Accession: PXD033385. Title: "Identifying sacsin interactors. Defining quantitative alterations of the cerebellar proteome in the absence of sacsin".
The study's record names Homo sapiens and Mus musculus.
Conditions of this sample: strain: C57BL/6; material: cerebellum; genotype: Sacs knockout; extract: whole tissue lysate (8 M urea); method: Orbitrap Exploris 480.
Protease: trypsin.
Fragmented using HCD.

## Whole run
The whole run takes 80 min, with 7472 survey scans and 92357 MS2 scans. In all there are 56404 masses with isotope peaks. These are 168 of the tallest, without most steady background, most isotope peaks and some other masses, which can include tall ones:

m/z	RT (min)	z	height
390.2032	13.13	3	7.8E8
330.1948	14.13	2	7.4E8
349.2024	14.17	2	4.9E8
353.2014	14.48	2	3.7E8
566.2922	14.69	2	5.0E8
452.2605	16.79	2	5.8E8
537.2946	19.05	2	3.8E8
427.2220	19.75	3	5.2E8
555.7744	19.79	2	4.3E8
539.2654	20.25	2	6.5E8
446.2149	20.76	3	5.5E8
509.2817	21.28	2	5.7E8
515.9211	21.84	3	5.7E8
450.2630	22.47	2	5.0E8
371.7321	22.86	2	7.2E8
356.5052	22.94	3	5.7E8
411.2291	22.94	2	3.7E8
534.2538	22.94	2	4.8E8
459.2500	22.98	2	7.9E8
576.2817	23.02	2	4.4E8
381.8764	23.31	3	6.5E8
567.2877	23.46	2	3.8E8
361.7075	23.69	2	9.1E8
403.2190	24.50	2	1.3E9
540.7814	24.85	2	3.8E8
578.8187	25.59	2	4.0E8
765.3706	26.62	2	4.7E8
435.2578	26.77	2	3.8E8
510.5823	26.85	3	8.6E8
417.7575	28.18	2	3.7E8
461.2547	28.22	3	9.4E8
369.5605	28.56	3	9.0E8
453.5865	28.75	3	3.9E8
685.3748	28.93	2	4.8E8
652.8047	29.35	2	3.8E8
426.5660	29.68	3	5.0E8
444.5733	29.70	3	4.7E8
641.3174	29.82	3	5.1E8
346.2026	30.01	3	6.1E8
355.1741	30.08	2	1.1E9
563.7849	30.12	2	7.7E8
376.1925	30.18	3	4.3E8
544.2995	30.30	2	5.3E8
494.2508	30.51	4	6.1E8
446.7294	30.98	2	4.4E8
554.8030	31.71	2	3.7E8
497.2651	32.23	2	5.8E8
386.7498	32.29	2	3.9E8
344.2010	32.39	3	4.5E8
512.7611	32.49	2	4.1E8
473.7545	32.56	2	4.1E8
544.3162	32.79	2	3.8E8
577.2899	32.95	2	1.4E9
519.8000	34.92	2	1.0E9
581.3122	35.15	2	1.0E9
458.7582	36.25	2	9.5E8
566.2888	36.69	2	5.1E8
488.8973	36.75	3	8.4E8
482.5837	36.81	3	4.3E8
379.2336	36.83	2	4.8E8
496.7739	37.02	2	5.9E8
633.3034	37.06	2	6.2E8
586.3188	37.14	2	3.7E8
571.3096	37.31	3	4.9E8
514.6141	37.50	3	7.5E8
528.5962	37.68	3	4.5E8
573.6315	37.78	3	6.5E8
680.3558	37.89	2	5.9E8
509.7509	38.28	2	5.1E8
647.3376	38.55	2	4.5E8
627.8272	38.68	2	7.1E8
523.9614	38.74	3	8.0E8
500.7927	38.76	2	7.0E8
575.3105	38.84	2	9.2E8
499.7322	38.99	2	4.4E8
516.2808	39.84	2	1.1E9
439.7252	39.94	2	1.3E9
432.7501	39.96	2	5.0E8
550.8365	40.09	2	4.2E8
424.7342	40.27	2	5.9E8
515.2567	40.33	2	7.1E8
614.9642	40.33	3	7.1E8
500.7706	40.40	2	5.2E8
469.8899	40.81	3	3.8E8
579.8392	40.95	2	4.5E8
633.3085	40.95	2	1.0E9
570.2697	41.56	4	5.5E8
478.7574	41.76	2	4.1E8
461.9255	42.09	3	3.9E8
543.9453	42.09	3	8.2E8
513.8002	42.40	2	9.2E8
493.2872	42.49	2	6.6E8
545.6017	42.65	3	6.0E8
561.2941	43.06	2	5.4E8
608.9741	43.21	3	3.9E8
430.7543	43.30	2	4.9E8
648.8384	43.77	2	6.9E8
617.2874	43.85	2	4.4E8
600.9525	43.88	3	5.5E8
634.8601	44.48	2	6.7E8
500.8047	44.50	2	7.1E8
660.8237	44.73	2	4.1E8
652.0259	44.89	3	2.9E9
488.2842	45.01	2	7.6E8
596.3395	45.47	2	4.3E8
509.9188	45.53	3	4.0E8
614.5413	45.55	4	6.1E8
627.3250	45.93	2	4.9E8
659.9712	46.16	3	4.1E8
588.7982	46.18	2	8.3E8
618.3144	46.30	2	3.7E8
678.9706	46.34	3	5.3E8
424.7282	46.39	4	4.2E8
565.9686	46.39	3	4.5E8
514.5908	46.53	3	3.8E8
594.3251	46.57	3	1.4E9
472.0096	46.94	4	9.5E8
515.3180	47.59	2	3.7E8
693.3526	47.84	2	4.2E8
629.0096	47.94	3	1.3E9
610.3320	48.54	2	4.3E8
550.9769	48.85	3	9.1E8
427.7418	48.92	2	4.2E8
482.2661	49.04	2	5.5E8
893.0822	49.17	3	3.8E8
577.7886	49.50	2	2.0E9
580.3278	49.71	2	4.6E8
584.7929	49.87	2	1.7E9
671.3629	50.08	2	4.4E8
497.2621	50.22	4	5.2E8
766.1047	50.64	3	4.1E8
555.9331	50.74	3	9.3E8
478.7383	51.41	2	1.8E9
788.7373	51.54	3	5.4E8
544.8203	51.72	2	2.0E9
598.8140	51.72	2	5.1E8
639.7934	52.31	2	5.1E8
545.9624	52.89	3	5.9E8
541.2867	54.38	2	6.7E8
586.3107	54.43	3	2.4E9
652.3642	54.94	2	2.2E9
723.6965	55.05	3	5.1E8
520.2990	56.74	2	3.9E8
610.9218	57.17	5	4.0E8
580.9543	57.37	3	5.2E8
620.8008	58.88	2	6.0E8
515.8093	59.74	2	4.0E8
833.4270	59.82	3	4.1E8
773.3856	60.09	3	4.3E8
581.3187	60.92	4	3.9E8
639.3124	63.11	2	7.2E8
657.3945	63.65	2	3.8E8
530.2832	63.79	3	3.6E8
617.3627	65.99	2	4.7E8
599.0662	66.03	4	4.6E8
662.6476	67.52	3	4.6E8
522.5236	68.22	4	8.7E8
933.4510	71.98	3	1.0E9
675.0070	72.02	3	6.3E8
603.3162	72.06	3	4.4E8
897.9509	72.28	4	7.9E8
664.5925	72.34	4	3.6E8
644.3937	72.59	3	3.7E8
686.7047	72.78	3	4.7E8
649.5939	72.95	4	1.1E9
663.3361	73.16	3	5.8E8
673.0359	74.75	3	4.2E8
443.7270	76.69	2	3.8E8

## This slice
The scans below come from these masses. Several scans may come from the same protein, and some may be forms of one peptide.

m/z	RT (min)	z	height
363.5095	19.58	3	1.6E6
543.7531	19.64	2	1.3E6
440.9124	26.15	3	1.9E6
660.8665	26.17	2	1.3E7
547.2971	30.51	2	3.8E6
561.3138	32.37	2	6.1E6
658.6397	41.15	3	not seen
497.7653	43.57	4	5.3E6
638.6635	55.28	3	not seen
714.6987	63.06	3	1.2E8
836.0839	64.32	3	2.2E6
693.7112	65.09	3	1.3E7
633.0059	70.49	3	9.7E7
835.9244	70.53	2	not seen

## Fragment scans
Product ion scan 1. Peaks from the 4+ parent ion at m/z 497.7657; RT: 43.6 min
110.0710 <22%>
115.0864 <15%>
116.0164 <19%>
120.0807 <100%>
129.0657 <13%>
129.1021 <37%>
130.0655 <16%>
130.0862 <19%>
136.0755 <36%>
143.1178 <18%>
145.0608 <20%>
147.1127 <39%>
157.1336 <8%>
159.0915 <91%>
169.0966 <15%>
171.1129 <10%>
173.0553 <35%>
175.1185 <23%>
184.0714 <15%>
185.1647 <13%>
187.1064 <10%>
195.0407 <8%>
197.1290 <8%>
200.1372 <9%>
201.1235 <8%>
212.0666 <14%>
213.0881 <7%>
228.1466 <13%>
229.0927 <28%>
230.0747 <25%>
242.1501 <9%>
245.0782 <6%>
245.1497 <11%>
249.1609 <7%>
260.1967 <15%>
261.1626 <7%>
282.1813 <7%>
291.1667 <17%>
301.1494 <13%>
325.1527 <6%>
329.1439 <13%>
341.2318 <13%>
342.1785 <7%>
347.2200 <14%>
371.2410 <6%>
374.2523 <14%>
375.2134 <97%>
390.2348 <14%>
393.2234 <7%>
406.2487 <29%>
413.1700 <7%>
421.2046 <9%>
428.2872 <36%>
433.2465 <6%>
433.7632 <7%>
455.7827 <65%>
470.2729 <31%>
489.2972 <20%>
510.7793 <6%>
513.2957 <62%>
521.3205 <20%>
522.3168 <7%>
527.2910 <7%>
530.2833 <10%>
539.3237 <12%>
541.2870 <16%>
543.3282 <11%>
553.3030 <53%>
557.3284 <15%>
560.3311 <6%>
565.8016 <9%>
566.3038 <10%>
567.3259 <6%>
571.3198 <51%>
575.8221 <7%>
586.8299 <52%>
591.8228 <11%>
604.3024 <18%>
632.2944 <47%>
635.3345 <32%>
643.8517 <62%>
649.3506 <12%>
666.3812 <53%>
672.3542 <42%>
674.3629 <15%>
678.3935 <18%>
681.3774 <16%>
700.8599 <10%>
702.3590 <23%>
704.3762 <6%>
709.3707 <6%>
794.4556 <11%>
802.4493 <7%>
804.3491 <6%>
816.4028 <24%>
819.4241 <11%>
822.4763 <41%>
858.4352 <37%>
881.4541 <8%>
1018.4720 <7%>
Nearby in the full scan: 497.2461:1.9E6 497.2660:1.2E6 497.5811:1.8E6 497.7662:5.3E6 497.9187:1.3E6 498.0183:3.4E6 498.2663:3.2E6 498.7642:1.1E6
Peaks accounted for:
120.0807	F immonium
175.1185	y1
228.1466	b2
341.2318	b3
371.2410	y3
406.2487	y7²⁺
455.7827	y8²⁺
470.2729	b4
513.2957	y9²⁺
543.3282	a5
571.3198	b5
586.8299	y10²⁺
635.3345	y11-NH3²⁺
643.8517	y11²⁺
674.3629	a6
681.3774	y6-NH3
700.8599	y12-NH3²⁺
702.3590	b6
709.3707	y12²⁺
794.4556	y7-NH3
816.4028	b7
Ranking: {"RALETMNFDVINGRPVR": "99%"}
From: a variant or close relative of Polyadenylate-binding protein 1 (Pabpc1, P29341)

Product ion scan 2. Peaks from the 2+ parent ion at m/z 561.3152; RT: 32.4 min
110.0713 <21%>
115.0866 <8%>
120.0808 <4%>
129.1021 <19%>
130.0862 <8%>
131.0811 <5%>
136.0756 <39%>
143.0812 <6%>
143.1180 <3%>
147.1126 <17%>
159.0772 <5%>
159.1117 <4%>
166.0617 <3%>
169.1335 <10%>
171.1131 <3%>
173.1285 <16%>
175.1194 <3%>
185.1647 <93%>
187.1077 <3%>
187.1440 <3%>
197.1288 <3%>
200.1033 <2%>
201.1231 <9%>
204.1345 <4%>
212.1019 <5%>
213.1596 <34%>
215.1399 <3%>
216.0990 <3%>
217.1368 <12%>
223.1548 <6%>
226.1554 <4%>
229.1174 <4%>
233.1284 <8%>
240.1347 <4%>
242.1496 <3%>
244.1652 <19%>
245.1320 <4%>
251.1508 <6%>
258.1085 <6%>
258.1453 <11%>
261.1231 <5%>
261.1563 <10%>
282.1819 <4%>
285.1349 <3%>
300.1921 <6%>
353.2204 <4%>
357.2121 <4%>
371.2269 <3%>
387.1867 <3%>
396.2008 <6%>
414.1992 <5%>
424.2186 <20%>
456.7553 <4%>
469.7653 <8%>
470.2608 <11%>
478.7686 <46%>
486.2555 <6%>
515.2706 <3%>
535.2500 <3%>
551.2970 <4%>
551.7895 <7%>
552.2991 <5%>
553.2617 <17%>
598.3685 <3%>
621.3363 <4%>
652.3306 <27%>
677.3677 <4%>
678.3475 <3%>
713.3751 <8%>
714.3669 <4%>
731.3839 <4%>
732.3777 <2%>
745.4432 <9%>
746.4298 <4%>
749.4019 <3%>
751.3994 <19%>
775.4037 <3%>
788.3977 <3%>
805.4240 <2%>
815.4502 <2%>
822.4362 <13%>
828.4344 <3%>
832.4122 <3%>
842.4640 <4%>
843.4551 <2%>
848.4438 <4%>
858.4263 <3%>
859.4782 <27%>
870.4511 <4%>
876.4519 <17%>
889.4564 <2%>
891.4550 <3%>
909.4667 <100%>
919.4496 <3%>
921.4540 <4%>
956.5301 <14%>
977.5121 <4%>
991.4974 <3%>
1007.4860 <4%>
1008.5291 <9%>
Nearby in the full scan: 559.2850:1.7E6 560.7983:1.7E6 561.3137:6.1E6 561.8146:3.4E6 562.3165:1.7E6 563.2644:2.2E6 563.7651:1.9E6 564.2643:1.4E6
Peaks accounted for:
129.1021	y1-H2O
130.0862	y1-NH3
131.0811	internal SA-CO
136.0756	Y immonium
143.1180	internal AV-CO
147.1126	y1
159.0772	internal SA
171.1131	internal AV
185.1647	a2
187.1077	y2-NH3
201.1231	internal VE-CO
204.1345	y2
213.1596	b2
229.1174	internal VE
240.1347	internal VSA-H2O
258.1453	internal VSA
261.1563	y3
282.1819	b3-H2O
300.1921	b3
353.2204	b4-H2O
357.2121	internal VSAV
371.2269	b4
424.2186	y4
535.2500	y5-H2O
553.2617	y5
652.3306	y6
751.3994	y7
822.4362	y8
843.4551	b8-H2O
891.4550	y9-H2O
909.4667	y9
1008.5291	y10
Ranking: {"LVSAVVEYGGK": "99%"}
From: Vacuolar protein sorting-associated protein 45 (Vps45, P97390)

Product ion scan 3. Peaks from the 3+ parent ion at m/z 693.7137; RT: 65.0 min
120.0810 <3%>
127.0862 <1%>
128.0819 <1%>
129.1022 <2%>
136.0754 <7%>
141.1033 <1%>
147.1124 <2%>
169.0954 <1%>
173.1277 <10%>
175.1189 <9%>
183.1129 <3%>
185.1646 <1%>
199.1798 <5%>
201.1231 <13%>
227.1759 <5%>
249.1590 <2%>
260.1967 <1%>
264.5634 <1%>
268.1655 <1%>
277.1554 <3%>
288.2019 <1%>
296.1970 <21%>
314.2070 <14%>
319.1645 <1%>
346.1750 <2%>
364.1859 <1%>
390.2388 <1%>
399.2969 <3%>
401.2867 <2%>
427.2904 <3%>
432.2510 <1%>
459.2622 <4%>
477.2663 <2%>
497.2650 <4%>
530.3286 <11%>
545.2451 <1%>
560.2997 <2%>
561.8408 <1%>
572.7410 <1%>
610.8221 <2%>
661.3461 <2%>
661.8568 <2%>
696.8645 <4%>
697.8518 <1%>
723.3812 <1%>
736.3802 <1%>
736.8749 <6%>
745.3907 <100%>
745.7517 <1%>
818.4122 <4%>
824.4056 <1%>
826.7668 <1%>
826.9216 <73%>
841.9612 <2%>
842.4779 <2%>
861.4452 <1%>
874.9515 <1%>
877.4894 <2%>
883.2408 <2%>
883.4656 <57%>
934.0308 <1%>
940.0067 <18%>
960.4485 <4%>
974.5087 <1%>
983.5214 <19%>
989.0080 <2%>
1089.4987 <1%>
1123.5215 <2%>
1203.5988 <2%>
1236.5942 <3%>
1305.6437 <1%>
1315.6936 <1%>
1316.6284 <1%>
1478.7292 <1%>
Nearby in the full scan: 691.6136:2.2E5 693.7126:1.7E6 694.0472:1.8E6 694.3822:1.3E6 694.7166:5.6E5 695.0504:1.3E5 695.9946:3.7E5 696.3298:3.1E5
Peaks accounted for:
120.0810	F immonium
136.0754	Y immonium
141.1033	internal PA-CO
169.0954	internal PA
173.1277	a2
175.1189	y1
183.1129	b2-H2O
199.1798	internal IL-CO
201.1231	b2
227.1759	internal IL
249.1590	internal LY-CO
277.1554	internal LY
288.2019	y2
296.1970	b3-H2O
314.2070	b3
390.2388	internal ILY
399.2969	a4
401.2867	y3
427.2904	b4
530.3286	y4
560.2997	y9²⁺
610.8221	y10²⁺
661.3461	y11²⁺
696.8645	y12²⁺
736.3802	y13-H2O²⁺
736.8749	y13-NH3²⁺
745.3907	y13²⁺
818.4122	y14-NH3²⁺
826.9216	y14²⁺
874.9515	y15-NH3²⁺
883.4656	y15²⁺
940.0067	y16²⁺
974.5087	y17-H2O²⁺
983.5214	y17²⁺
Ranking: {"LSILYPATTGRNFDEILR": "99%"}
From: Peroxiredoxin-6 (Prdx6, O08709)

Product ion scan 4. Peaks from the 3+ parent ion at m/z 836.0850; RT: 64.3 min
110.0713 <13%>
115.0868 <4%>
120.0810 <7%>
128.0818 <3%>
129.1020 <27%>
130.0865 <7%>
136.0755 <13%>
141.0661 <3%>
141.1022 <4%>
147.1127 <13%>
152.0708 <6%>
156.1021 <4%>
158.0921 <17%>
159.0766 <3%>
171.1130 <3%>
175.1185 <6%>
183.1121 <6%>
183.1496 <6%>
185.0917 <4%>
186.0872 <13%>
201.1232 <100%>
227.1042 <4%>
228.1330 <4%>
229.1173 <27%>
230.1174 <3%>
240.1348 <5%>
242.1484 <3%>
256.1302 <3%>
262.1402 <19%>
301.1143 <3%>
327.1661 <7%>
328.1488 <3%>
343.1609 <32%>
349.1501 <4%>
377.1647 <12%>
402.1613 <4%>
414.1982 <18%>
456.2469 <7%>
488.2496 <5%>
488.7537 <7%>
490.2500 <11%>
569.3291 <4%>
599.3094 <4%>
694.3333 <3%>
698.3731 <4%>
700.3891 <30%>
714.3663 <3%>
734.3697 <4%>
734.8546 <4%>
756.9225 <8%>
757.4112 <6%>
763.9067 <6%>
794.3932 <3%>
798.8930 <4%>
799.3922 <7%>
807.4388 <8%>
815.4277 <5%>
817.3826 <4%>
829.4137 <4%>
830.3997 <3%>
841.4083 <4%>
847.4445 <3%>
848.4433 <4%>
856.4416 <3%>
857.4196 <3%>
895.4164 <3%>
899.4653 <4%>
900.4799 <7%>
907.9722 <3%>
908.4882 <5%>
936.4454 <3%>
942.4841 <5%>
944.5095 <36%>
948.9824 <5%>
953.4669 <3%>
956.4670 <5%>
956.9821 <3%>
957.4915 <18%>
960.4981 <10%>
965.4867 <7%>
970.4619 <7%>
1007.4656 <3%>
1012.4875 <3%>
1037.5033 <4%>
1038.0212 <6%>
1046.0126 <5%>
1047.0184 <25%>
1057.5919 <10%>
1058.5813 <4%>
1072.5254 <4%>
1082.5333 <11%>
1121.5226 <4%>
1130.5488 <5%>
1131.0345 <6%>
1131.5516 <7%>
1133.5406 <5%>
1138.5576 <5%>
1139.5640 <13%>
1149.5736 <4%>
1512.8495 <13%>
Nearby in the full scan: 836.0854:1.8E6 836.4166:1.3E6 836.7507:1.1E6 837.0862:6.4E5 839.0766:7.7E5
Peaks accounted for: no assignments
Ranking: unidentified

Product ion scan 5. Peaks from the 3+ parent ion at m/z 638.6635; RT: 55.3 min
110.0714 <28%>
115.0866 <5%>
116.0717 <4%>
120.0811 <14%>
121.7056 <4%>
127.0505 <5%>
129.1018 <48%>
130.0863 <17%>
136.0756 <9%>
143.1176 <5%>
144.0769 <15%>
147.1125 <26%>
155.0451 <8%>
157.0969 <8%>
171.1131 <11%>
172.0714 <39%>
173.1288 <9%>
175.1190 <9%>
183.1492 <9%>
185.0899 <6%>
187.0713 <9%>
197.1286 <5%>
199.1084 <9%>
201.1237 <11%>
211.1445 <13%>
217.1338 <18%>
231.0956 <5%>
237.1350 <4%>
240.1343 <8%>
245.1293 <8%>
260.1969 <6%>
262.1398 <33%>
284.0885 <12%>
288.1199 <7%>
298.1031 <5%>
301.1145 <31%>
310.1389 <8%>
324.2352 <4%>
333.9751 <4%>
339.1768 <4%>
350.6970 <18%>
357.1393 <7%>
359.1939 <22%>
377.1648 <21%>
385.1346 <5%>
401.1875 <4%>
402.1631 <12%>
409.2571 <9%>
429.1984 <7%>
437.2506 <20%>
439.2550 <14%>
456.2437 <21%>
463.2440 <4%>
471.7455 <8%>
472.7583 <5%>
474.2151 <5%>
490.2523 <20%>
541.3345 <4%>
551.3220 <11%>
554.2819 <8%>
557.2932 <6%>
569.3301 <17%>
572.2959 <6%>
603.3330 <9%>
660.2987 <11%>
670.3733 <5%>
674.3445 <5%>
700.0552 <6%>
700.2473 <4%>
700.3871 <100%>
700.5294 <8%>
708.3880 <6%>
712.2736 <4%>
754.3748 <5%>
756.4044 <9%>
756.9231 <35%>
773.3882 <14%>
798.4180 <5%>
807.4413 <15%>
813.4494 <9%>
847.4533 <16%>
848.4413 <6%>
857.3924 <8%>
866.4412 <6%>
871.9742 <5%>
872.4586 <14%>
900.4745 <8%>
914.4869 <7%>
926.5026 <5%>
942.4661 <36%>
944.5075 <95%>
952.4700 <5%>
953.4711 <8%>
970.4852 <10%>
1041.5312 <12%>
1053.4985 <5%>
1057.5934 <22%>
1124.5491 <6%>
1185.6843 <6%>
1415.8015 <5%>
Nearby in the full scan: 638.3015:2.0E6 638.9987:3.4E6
Peaks accounted for:
120.0811	F immonium
129.1018	y1-H2O
130.0863	y1-NH3
144.0769	a2
147.1125	y1
155.0451	b2-NH3
171.1131	internal TP-CO
172.0714	b2
183.1492	internal LP-CO
187.0713	internal GE
199.1084	internal TP
211.1445	internal LP
217.1338	internal PF-CO
231.0956	internal ET
245.1293	internal PF
262.1398	y2
284.0885	b3-NH3
288.1199	internal GET
301.1145	b3
350.6970	y6²⁺
359.1939	internal TEK
377.1648	y3
385.1346	b4-NH3
402.1631	b4
429.1984	b8²⁺
439.2550	internal PIID
456.2437	internal PTEK
472.7583	y8²⁺
490.2523	y4
554.2819	internal PIIDD
569.3301	internal PTEKL
603.3330	y5
700.3871	y6
708.3880	y12²⁺
712.2736	b7-NH3
756.9231	y13²⁺
807.4413	y14²⁺
847.4533	y7
857.3924	b8
871.9742	y15²⁺
900.4745	y16²⁺
926.5026	y8-H2O
944.5075	y8
952.4700	b9-H2O
970.4852	b9
1057.5934	y9
1185.6843	y10
Ranking: {"NGETPTEKLPFPIIDDK": "99%"}
From: Peroxiredoxin-6 (Prdx6, O08709)

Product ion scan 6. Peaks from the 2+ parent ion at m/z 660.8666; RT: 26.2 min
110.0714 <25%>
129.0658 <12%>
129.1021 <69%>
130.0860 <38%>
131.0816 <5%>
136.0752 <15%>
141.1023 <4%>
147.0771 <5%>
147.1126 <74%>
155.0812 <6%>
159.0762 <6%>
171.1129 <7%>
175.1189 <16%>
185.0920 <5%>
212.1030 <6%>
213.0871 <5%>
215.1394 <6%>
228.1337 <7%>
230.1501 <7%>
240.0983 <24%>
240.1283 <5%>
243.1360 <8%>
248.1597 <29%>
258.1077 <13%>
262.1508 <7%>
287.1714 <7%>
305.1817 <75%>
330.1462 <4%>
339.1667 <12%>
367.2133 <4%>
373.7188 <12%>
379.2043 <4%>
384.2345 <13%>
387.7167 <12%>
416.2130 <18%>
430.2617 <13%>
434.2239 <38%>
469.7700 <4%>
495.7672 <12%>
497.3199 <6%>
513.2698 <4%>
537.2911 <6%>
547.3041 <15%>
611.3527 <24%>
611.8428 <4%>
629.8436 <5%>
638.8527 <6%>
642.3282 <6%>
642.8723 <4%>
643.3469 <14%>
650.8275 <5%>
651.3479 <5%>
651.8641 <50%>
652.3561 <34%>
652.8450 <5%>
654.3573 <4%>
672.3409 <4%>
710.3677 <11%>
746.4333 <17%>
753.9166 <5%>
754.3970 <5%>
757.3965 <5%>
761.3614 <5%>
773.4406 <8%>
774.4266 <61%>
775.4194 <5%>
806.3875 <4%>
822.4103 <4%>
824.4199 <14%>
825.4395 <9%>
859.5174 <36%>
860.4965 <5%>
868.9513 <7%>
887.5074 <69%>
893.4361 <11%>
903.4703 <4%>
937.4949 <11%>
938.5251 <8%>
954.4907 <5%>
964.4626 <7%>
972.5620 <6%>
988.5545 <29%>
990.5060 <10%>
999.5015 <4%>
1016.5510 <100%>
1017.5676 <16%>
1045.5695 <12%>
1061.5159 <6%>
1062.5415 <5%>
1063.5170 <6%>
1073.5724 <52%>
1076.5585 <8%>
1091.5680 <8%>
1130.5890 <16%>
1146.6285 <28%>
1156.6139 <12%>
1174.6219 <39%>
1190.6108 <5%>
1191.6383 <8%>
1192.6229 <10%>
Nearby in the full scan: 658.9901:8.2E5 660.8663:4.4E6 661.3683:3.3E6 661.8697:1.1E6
Peaks accounted for:
129.1021	y1-H2O
130.0860	y1-NH3
131.0816	internal GT-CO
136.0752	Y immonium
147.1126	y1
159.0762	internal GT
215.1394	internal IE-CO
228.1337	b2
230.1501	y2-H2O
243.1360	internal IE
248.1597	y2
287.1714	y3-H2O
305.1817	y3
367.2133	b3-NH3
379.2043	b6-NH3²⁺
384.2345	b3
387.7167	b6²⁺
416.2130	y4-H2O
434.2239	y4
497.3199	b4
537.2911	b9²⁺
547.3041	y5
651.8641	prec-H2O²⁺
652.3561	prec-NH3²⁺
710.3677	y6
746.4333	a6
757.3965	b6-NH3
774.4266	b6
824.4199	y7
859.5174	a7
887.5074	b7
937.4949	y8
988.5545	a8
1016.5510	b8
1073.5724	b9
1076.5585	y9-NH3
1146.6285	a10
1156.6139	b10-H2O
1174.6219	b10
1190.6108	y10-NH3
Ranking: {"LNRLNYIEGTK": "99%"}
From: Cytosolic non-specific dipeptidase (Cndp2, Q9D1A2)

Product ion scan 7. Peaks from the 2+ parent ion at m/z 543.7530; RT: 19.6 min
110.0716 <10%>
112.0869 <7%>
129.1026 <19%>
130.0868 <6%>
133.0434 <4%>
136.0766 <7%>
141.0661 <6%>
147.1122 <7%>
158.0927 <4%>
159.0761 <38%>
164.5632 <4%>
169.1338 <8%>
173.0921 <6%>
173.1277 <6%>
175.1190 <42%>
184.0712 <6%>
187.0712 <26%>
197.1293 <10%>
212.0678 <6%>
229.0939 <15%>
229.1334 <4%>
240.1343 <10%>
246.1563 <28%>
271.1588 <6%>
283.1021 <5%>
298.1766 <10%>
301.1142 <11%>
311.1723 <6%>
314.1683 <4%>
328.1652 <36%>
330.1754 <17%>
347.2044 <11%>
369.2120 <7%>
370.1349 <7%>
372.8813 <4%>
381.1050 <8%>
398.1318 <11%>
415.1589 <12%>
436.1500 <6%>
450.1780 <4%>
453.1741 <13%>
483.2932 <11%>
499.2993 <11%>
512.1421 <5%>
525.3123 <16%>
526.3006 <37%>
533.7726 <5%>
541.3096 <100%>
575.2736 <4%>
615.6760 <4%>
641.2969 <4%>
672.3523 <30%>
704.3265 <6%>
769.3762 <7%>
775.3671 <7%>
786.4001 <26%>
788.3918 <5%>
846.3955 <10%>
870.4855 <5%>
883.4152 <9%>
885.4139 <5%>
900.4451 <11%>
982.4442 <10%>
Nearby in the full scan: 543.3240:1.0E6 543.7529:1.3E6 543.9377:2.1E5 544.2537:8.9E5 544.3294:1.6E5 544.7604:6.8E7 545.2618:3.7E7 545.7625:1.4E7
Peaks accounted for:
112.0869	R-NH3 immonium
158.0927	y1-NH3
159.0761	a2
175.1190	y1
187.0712	b2
229.0939	internal NN
229.1334	y2-NH3
246.1563	y2
271.1588	y5²⁺
283.1021	b3-H2O
301.1142	b3
328.1652	y6-NH3²⁺
398.1318	b4-NH3
415.1589	b4
541.3096	y5
672.3523	y6
769.3762	y7-NH3
786.4001	y7
883.4152	y8-NH3
900.4451	y8
Ranking: {"DANNMP(+15.99)VT(-18.01)AR": "75%", "DANNM(+15.99)PVT(-18.01)AR": "10%"}
From: a variant or close relative of Peroxiredoxin-6 (Prdx6, O08709), if the peptide is right

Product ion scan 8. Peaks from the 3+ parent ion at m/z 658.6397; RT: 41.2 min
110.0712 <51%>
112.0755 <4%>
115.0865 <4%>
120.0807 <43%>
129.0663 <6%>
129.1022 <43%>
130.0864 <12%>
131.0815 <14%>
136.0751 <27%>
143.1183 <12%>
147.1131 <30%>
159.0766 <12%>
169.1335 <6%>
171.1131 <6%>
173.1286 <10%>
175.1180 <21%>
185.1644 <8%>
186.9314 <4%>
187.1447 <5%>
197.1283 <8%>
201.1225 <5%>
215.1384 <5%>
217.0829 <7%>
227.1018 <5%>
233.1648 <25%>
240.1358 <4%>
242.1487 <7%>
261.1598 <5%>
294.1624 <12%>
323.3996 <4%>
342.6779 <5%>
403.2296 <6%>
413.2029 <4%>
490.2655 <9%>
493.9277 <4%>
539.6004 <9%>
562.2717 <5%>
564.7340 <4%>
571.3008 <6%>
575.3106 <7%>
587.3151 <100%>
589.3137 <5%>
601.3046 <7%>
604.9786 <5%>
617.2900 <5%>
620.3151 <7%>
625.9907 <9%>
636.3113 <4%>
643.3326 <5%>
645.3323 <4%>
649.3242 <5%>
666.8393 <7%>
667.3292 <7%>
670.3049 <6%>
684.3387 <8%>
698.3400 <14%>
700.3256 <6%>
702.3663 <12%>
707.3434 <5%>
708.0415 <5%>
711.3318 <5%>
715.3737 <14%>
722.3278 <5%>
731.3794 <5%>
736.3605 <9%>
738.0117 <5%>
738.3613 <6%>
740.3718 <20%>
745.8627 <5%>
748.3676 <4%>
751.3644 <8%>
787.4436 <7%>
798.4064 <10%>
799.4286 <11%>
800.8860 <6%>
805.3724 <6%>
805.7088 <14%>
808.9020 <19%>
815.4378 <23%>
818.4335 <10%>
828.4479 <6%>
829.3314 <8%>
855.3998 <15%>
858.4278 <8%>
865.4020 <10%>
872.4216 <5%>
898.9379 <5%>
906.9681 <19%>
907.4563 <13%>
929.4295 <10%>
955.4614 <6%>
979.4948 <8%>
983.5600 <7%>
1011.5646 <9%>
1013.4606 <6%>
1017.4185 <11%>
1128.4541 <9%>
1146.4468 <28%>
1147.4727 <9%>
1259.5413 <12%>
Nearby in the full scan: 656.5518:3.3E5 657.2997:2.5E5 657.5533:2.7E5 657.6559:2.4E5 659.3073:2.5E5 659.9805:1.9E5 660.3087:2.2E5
Peaks accounted for:
110.0712	H immonium
131.0815	a2
159.0766	b2
175.1180	y1
294.1624	y5²⁺
403.2296	y3
413.2029	internal PSLD
490.2655	y4
564.7340	b10-H2O²⁺
587.3151	y5
698.3400	y6-NH3
707.3434	y12²⁺
715.3737	y6
828.4479	y7
829.3314	b7
1017.4185	b9
1128.4541	b10-H2O
1146.4468	b10
1259.5413	b11
Ranking: {"SAEC(+57.02)LHMTSELQPSLDR": "99%"}
From: Regulating synaptic membrane exocytosis protein 1 (Rims1, Q99NE5)

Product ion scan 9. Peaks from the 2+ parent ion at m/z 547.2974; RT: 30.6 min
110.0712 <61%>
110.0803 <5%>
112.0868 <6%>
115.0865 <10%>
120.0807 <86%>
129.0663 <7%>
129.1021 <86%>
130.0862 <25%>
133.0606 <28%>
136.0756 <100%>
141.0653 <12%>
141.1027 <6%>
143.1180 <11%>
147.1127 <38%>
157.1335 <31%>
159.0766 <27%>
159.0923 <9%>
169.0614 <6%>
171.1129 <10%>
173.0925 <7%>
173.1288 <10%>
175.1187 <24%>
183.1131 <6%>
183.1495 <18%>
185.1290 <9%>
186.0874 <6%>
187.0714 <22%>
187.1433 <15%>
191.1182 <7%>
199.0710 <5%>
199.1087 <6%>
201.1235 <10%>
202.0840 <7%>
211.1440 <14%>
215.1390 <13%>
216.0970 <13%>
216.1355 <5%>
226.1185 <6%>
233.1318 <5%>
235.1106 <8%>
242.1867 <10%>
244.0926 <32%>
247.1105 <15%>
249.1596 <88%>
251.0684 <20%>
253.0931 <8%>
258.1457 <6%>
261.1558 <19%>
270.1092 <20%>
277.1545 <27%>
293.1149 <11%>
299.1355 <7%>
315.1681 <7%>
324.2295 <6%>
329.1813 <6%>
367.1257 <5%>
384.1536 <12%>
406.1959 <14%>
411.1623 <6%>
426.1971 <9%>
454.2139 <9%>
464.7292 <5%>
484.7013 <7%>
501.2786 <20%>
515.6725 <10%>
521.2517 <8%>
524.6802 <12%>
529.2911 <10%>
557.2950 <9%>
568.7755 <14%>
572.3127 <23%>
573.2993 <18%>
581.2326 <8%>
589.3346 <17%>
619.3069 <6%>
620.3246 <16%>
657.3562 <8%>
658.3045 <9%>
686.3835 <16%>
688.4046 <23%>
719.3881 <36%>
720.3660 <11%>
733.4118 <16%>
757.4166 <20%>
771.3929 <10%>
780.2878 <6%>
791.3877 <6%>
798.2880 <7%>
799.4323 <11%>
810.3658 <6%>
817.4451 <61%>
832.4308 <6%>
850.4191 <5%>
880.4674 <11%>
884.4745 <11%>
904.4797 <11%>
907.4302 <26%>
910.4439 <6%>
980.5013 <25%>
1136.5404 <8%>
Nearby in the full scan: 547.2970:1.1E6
Peaks accounted for:
133.0606	y1
136.0756	Y immonium
249.1596	a2
261.1558	y2
277.1545	b2
315.1681	internal VSQ
329.1813	internal SQL
406.1959	b3
572.3127	y5-NH3
589.3346	y5
688.4046	y6
720.3660	b6
799.4323	y7-H2O
817.4451	y7
980.5013	y8
Ranking: {"LYEVSQLKN": "99%"}
From: Cytosolic non-specific dipeptidase (Cndp2, Q9D1A2)

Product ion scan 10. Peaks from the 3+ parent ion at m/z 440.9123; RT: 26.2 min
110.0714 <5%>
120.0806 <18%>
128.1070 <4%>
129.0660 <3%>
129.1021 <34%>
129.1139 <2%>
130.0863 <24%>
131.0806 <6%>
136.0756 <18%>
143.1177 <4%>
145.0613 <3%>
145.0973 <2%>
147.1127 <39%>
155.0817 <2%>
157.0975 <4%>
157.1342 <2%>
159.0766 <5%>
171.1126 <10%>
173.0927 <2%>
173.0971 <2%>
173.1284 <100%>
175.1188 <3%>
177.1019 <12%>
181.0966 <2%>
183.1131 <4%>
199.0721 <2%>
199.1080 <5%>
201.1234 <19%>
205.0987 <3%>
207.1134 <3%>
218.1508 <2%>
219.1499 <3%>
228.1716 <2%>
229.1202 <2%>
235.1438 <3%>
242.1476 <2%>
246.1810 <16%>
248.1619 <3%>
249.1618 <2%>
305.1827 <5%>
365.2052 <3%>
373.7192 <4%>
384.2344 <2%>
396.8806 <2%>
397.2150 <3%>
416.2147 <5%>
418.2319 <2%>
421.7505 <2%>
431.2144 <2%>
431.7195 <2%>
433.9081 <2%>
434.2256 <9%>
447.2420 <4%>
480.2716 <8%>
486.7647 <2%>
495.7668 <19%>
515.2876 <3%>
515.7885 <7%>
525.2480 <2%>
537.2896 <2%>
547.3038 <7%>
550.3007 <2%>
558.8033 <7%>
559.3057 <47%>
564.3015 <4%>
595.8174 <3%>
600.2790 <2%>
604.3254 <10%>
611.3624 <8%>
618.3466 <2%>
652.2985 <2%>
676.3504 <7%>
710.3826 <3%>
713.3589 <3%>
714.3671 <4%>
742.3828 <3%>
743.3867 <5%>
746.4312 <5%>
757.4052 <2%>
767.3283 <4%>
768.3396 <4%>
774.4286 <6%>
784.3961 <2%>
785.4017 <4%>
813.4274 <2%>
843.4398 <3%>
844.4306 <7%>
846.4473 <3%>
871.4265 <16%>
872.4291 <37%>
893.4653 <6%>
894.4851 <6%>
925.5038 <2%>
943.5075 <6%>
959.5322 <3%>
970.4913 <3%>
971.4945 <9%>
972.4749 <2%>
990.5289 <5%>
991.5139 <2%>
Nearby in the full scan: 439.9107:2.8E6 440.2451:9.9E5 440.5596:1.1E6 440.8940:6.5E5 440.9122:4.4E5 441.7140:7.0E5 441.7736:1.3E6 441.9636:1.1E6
Same neutral mass as scan 6, in a different charge state and at about the same time. Recurring here: scan 6's b6, b9²⁺, y1, y2, y3, y4, y5 and y6.
Peaks accounted for:
129.1021	y1-H2O
129.1139	R immonium
130.0863	y1-NH3
136.0756	Y immonium
147.1127	y1
248.1619	y2
249.1618	b4²⁺
305.1827	y3
365.2052	y9³⁺
384.2344	b3
416.2147	y4-H2O
434.2256	y4
537.2896	b9²⁺
547.3038	y5
595.8174	y10-NH3²⁺
604.3254	y10²⁺
611.3624	b5
710.3826	y6
746.4312	a6
757.4052	b6-NH3
774.4286	b6
Ranking: {"LNRLNYIEGTK": "99%"}
From: Cytosolic non-specific dipeptidase (Cndp2, Q9D1A2)

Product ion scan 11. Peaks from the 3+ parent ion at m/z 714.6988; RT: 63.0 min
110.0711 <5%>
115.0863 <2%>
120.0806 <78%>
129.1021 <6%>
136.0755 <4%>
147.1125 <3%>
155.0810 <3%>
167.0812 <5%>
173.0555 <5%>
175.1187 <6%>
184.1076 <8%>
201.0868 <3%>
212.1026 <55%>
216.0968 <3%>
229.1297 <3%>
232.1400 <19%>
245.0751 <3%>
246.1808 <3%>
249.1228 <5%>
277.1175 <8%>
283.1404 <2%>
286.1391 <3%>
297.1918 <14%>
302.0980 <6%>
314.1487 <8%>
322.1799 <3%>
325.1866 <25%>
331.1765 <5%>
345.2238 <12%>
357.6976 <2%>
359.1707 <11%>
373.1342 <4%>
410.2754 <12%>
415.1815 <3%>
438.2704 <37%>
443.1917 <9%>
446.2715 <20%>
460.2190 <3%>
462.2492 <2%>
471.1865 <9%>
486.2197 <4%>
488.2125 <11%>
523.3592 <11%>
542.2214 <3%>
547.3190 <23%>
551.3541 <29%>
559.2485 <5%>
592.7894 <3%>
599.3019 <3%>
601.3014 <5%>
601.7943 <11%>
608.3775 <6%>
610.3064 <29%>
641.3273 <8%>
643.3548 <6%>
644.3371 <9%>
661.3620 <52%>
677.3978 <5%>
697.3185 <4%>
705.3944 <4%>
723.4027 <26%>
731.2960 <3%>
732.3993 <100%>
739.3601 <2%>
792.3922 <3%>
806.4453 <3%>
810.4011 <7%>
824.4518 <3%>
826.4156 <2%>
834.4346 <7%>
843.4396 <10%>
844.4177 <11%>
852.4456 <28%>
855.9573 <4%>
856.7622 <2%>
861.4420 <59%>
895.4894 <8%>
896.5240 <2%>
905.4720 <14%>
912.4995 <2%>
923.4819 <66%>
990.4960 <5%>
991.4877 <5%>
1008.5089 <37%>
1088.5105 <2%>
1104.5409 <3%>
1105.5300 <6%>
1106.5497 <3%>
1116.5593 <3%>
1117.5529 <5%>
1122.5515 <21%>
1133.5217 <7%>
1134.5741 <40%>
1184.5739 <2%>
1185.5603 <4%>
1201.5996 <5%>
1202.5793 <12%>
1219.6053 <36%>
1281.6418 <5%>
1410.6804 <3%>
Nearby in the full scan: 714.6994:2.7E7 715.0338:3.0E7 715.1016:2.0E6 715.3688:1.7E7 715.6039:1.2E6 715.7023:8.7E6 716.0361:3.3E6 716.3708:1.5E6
Peaks accounted for:
120.0806	F immonium
155.0810	b2
173.0555	internal GD
175.1187	y1
184.1076	a3
201.0868	internal EA
212.1026	b3
216.0968	internal NT
232.1400	y2
245.0751	internal DE
249.1228	internal FE-CO
277.1175	internal FE
283.1404	internal APN
286.1391	internal LGD
297.1918	a4
302.0980	internal GDE
322.1799	y6-H2O²⁺
325.1866	b4
345.2238	y3
357.6976	y7-H2O²⁺
359.1707	internal PNF
373.1342	internal GDEA
410.2754	a5
415.1815	internal LGDE
438.2704	b5
446.2715	y4
488.2125	internal PNFE
523.3592	a6
547.3190	y5
551.3541	b6
559.2485	internal PNFEA
601.3014	y11-H2O²⁺
601.7943	y11-NH3²⁺
608.3775	b7
610.3064	y11²⁺
643.3548	y6-H2O
644.3371	y6-NH3
661.3620	y6
705.3944	b8-H2O
723.4027	b8
732.3993	y7
824.4518	a9
834.4346	b9-H2O
844.4177	y8-NH3
852.4456	b9
861.4420	y8
895.4894	a10
905.4720	b10-H2O
923.4819	b10
990.4960	y9-H2O
991.4877	y9-NH3
1008.5089	y9
1104.5409	y10-H2O
1105.5300	y10-NH3
1116.5593	b12-H2O
1117.5529	b12-NH3
1122.5515	y10
1134.5741	b12
1201.5996	y11-H2O
1202.5793	y11-NH3
1219.6053	y11
1281.6418	b13
1410.6804	b14
Ranking: {"PGGLLLGDEAPNFEANTTIGR": "99%"}
From: Peroxiredoxin-6 (Prdx6, O08709)

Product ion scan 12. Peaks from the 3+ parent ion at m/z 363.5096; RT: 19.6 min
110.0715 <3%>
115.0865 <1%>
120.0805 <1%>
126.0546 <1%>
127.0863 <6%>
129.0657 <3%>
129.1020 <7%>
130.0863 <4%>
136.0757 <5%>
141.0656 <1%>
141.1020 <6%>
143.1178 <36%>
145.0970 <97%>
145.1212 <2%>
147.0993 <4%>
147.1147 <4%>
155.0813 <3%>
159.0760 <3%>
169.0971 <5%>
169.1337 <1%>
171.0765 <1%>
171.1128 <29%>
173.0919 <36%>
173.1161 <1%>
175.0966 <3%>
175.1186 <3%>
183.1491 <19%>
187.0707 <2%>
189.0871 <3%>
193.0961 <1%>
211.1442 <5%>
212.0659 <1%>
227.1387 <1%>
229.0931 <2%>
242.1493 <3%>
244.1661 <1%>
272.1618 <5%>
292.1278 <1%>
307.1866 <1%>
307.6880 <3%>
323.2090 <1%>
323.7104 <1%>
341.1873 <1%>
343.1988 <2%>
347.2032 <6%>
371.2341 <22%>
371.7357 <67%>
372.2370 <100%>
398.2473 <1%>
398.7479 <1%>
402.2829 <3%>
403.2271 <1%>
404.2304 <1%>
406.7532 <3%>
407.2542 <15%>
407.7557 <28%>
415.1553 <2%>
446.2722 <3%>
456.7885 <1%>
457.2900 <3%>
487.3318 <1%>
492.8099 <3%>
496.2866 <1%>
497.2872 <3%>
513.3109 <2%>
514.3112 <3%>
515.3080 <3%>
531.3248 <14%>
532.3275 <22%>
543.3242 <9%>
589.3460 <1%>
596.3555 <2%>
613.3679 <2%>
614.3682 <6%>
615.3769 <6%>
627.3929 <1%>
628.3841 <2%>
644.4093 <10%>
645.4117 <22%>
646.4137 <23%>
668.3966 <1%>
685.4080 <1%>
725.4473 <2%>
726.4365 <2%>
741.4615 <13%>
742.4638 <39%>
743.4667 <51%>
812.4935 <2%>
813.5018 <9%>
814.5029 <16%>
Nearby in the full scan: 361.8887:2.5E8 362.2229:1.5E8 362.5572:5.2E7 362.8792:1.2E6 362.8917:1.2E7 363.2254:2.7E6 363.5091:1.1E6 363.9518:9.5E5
Peaks accounted for:
159.0760	a2
175.1186	y1
187.0707	b2
272.1618	y5²⁺
347.2032	y3
415.1553	b4
446.2722	y4
543.3242	y5
Ranking: {"DANNMPVTAR": "90%"}
From: a variant or close relative of Peroxiredoxin-6 (Prdx6, O08709)

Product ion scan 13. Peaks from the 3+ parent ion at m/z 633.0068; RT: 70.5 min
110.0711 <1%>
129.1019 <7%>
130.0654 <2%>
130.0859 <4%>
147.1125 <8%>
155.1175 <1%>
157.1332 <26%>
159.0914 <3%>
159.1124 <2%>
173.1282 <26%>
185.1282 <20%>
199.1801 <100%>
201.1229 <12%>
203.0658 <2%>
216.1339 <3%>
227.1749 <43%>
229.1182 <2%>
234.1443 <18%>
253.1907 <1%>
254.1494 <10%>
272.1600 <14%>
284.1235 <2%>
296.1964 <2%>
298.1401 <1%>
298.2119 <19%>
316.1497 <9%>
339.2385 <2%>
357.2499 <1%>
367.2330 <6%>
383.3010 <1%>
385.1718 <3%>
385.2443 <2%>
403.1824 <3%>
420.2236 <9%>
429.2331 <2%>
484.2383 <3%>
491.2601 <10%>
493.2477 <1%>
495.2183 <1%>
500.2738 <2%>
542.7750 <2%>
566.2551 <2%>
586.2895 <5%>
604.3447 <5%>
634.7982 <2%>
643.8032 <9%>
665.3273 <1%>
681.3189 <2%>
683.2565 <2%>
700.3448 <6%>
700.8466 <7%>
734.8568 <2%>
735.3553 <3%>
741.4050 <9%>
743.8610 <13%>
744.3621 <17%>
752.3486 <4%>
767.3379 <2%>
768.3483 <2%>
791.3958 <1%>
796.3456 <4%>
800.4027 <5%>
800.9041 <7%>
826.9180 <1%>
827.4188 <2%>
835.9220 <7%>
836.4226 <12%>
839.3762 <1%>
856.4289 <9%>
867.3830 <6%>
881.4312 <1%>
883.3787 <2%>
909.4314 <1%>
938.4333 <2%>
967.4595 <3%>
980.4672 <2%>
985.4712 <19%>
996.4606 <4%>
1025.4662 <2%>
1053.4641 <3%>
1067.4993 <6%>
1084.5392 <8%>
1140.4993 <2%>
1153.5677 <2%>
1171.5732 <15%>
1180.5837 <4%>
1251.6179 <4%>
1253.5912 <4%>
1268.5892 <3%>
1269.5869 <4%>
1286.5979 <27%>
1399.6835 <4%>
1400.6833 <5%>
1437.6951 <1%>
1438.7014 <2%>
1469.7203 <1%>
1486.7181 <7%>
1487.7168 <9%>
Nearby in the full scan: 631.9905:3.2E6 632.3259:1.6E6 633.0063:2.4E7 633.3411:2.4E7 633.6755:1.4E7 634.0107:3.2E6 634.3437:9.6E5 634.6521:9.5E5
Peaks accounted for:
110.0711	H immonium
129.1019	y1-H2O
130.0859	y1-NH3
147.1125	y1
157.1332	internal IA-CO
159.0914	W immonium
173.1282	internal LS-CO
185.1282	internal IA
199.1801	a2
201.1229	internal LS
203.0658	internal DS
216.1339	y2-H2O
227.1749	b2
229.1182	internal ID
234.1443	y2
254.1494	internal ALS-H2O
272.1600	internal ALS
298.1401	internal SID-H2O
298.2119	b3
316.1497	internal SID
385.2443	internal IALS
403.1824	internal SIDS
420.2236	y3
429.2331	internal LSID
484.2383	y8-H2O²⁺
491.2601	y4
495.2183	internal EDHL
542.7750	y9²⁺
586.2895	y10²⁺
604.3447	y5
634.7982	y11-H2O²⁺
643.8032	y11²⁺
700.3448	y12²⁺
700.8466	y12²⁺ M+1
734.8568	y13-H2O²⁺
735.3553	y13-H2O²⁺ M+1
741.4050	y6
743.8610	y13²⁺
744.3621	y13²⁺ M+1
791.3958	y14-H2O²⁺
800.4027	y14²⁺
800.9041	y14²⁺ M+1
826.9180	y15-H2O²⁺
827.4188	y15-H2O²⁺ M+1
835.9220	y15²⁺
836.4226	y15²⁺ M+1
856.4289	y7
967.4595	y8-H2O
985.4712	y8
1084.5392	y9
1153.5677	y10-H2O
1171.5732	y10
1268.5892	y11-H2O
1269.5869	y11-H2O M+1
1286.5979	y11
1399.6835	y12
1400.6833	y12 M+1
1486.7181	y13
1487.7168	y13 M+1
Ranking: {"LIALSIDSVEDHLAWSK": "99%"}
From: Peroxiredoxin-6 (Prdx6, O08709)

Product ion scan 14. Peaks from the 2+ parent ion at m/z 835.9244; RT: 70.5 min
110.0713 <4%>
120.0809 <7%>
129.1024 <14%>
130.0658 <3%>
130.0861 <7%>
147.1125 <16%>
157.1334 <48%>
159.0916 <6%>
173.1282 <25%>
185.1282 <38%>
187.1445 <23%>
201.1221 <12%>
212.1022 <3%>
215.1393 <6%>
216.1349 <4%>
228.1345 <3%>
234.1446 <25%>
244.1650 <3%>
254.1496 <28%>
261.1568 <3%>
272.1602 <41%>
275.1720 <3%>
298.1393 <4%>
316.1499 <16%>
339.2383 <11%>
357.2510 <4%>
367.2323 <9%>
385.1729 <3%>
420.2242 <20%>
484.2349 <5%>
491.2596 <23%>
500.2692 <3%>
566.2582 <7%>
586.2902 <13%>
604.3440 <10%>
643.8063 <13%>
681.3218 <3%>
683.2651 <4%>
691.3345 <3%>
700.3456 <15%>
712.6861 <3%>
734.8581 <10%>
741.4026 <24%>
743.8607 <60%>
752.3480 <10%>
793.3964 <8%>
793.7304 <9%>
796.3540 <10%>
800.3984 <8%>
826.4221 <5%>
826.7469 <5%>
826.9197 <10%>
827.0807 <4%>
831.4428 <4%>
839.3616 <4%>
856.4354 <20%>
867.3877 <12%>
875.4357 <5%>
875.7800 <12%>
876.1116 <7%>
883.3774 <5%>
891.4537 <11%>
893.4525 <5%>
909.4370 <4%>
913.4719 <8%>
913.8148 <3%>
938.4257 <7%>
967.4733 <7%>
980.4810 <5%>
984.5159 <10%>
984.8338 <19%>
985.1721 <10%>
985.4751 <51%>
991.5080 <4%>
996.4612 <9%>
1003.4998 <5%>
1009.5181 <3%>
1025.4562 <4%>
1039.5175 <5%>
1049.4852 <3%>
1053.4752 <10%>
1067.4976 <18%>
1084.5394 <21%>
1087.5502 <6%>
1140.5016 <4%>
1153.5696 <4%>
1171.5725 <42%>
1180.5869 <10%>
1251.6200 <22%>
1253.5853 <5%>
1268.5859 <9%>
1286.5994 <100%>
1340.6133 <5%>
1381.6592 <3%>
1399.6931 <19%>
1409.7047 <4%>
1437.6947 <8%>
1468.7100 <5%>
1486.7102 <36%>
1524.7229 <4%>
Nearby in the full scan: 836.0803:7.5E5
Compared with scan 13, this peptide measures about 226.16 Da lighter. Recurring here: that scan's y10²⁺, y11, y11²⁺, y12, y12²⁺, y13, y13²⁺ and y14²⁺.
Peaks accounted for:
110.0713	H immonium
129.1024	y1-H2O
130.0861	y1-NH3
147.1125	y1
157.1334	a2
159.0916	W immonium
173.1282	internal LS-CO
185.1282	b2
201.1221	internal LS
216.1349	y2-H2O
234.1446	y2
244.1650	a3
254.1496	b3-H2O
272.1602	b3
298.1393	internal SID-H2O
316.1499	internal SID
367.2323	b4-H2O
420.2242	y3
484.2349	y8-H2O²⁺
491.2596	y4
500.2692	b5
586.2902	y10²⁺
604.3440	y5
643.8063	y11²⁺
691.3345	y12-H2O²⁺
700.3456	y12²⁺
734.8581	y13-H2O²⁺
741.4026	y6
743.8607	y13²⁺
800.3984	y14²⁺
826.9197	prec-H2O²⁺
856.4354	y7
985.4751	y8
1049.4852	b10-H2O
1067.4976	b10
1084.5394	y9
1153.5696	y10-H2O
1171.5725	y10
1180.5869	b11
1251.6200	b12
1268.5859	y11-H2O
1286.5994	y11
1399.6931	y12
1409.7047	a13
1437.6947	b13
1468.7100	y13-H2O
1486.7102	y13
1524.7229	b14
Ranking: {"ALSIDSVEDHLAWSK": "99%"}
From: Peroxiredoxin-6 (Prdx6, O08709)

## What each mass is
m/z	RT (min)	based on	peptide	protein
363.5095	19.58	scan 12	DANNMPVTAR	a variant or close relative of Prdx6
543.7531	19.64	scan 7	DANNMP(+15.99)VT(-18.01)AR (uncertain)	a variant or close relative of Prdx6, if the peptide is right
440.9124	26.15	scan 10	LNRLNYIEGTK	Cndp2
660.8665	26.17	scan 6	LNRLNYIEGTK	Cndp2
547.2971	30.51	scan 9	LYEVSQLKN	Cndp2
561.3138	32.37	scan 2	LVSAVVEYGGK	Vps45
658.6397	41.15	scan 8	SAEC(+57.02)LHMTSELQPSLDR	Rims1
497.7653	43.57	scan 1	RALETMNFDVINGRPVR	a variant or close relative of Pabpc1
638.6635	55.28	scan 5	NGETPTEKLPFPIIDDK	Prdx6
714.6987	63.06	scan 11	PGGLLLGDEAPNFEANTTIGR	Prdx6
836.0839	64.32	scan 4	unknown	-
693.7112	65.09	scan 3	LSILYPATTGRNFDEILR	Prdx6
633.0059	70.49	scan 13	LIALSIDSVEDHLAWSK	Prdx6
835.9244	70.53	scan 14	ALSIDSVEDHLAWSK	Prdx6

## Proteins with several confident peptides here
- Scans 3, 5, 11, 12, 13 and 14: 6 peptides of Peroxiredoxin-6 (Prdx6, O08709) or of its close relatives. Scan 7 may belong here too.
- Scans 6, 9 and 10: 2 peptides of Cytosolic non-specific dipeptidase (Cndp2, Q9D1A2). These scans cover residues 451-461 and 467-475 of its 475 residues.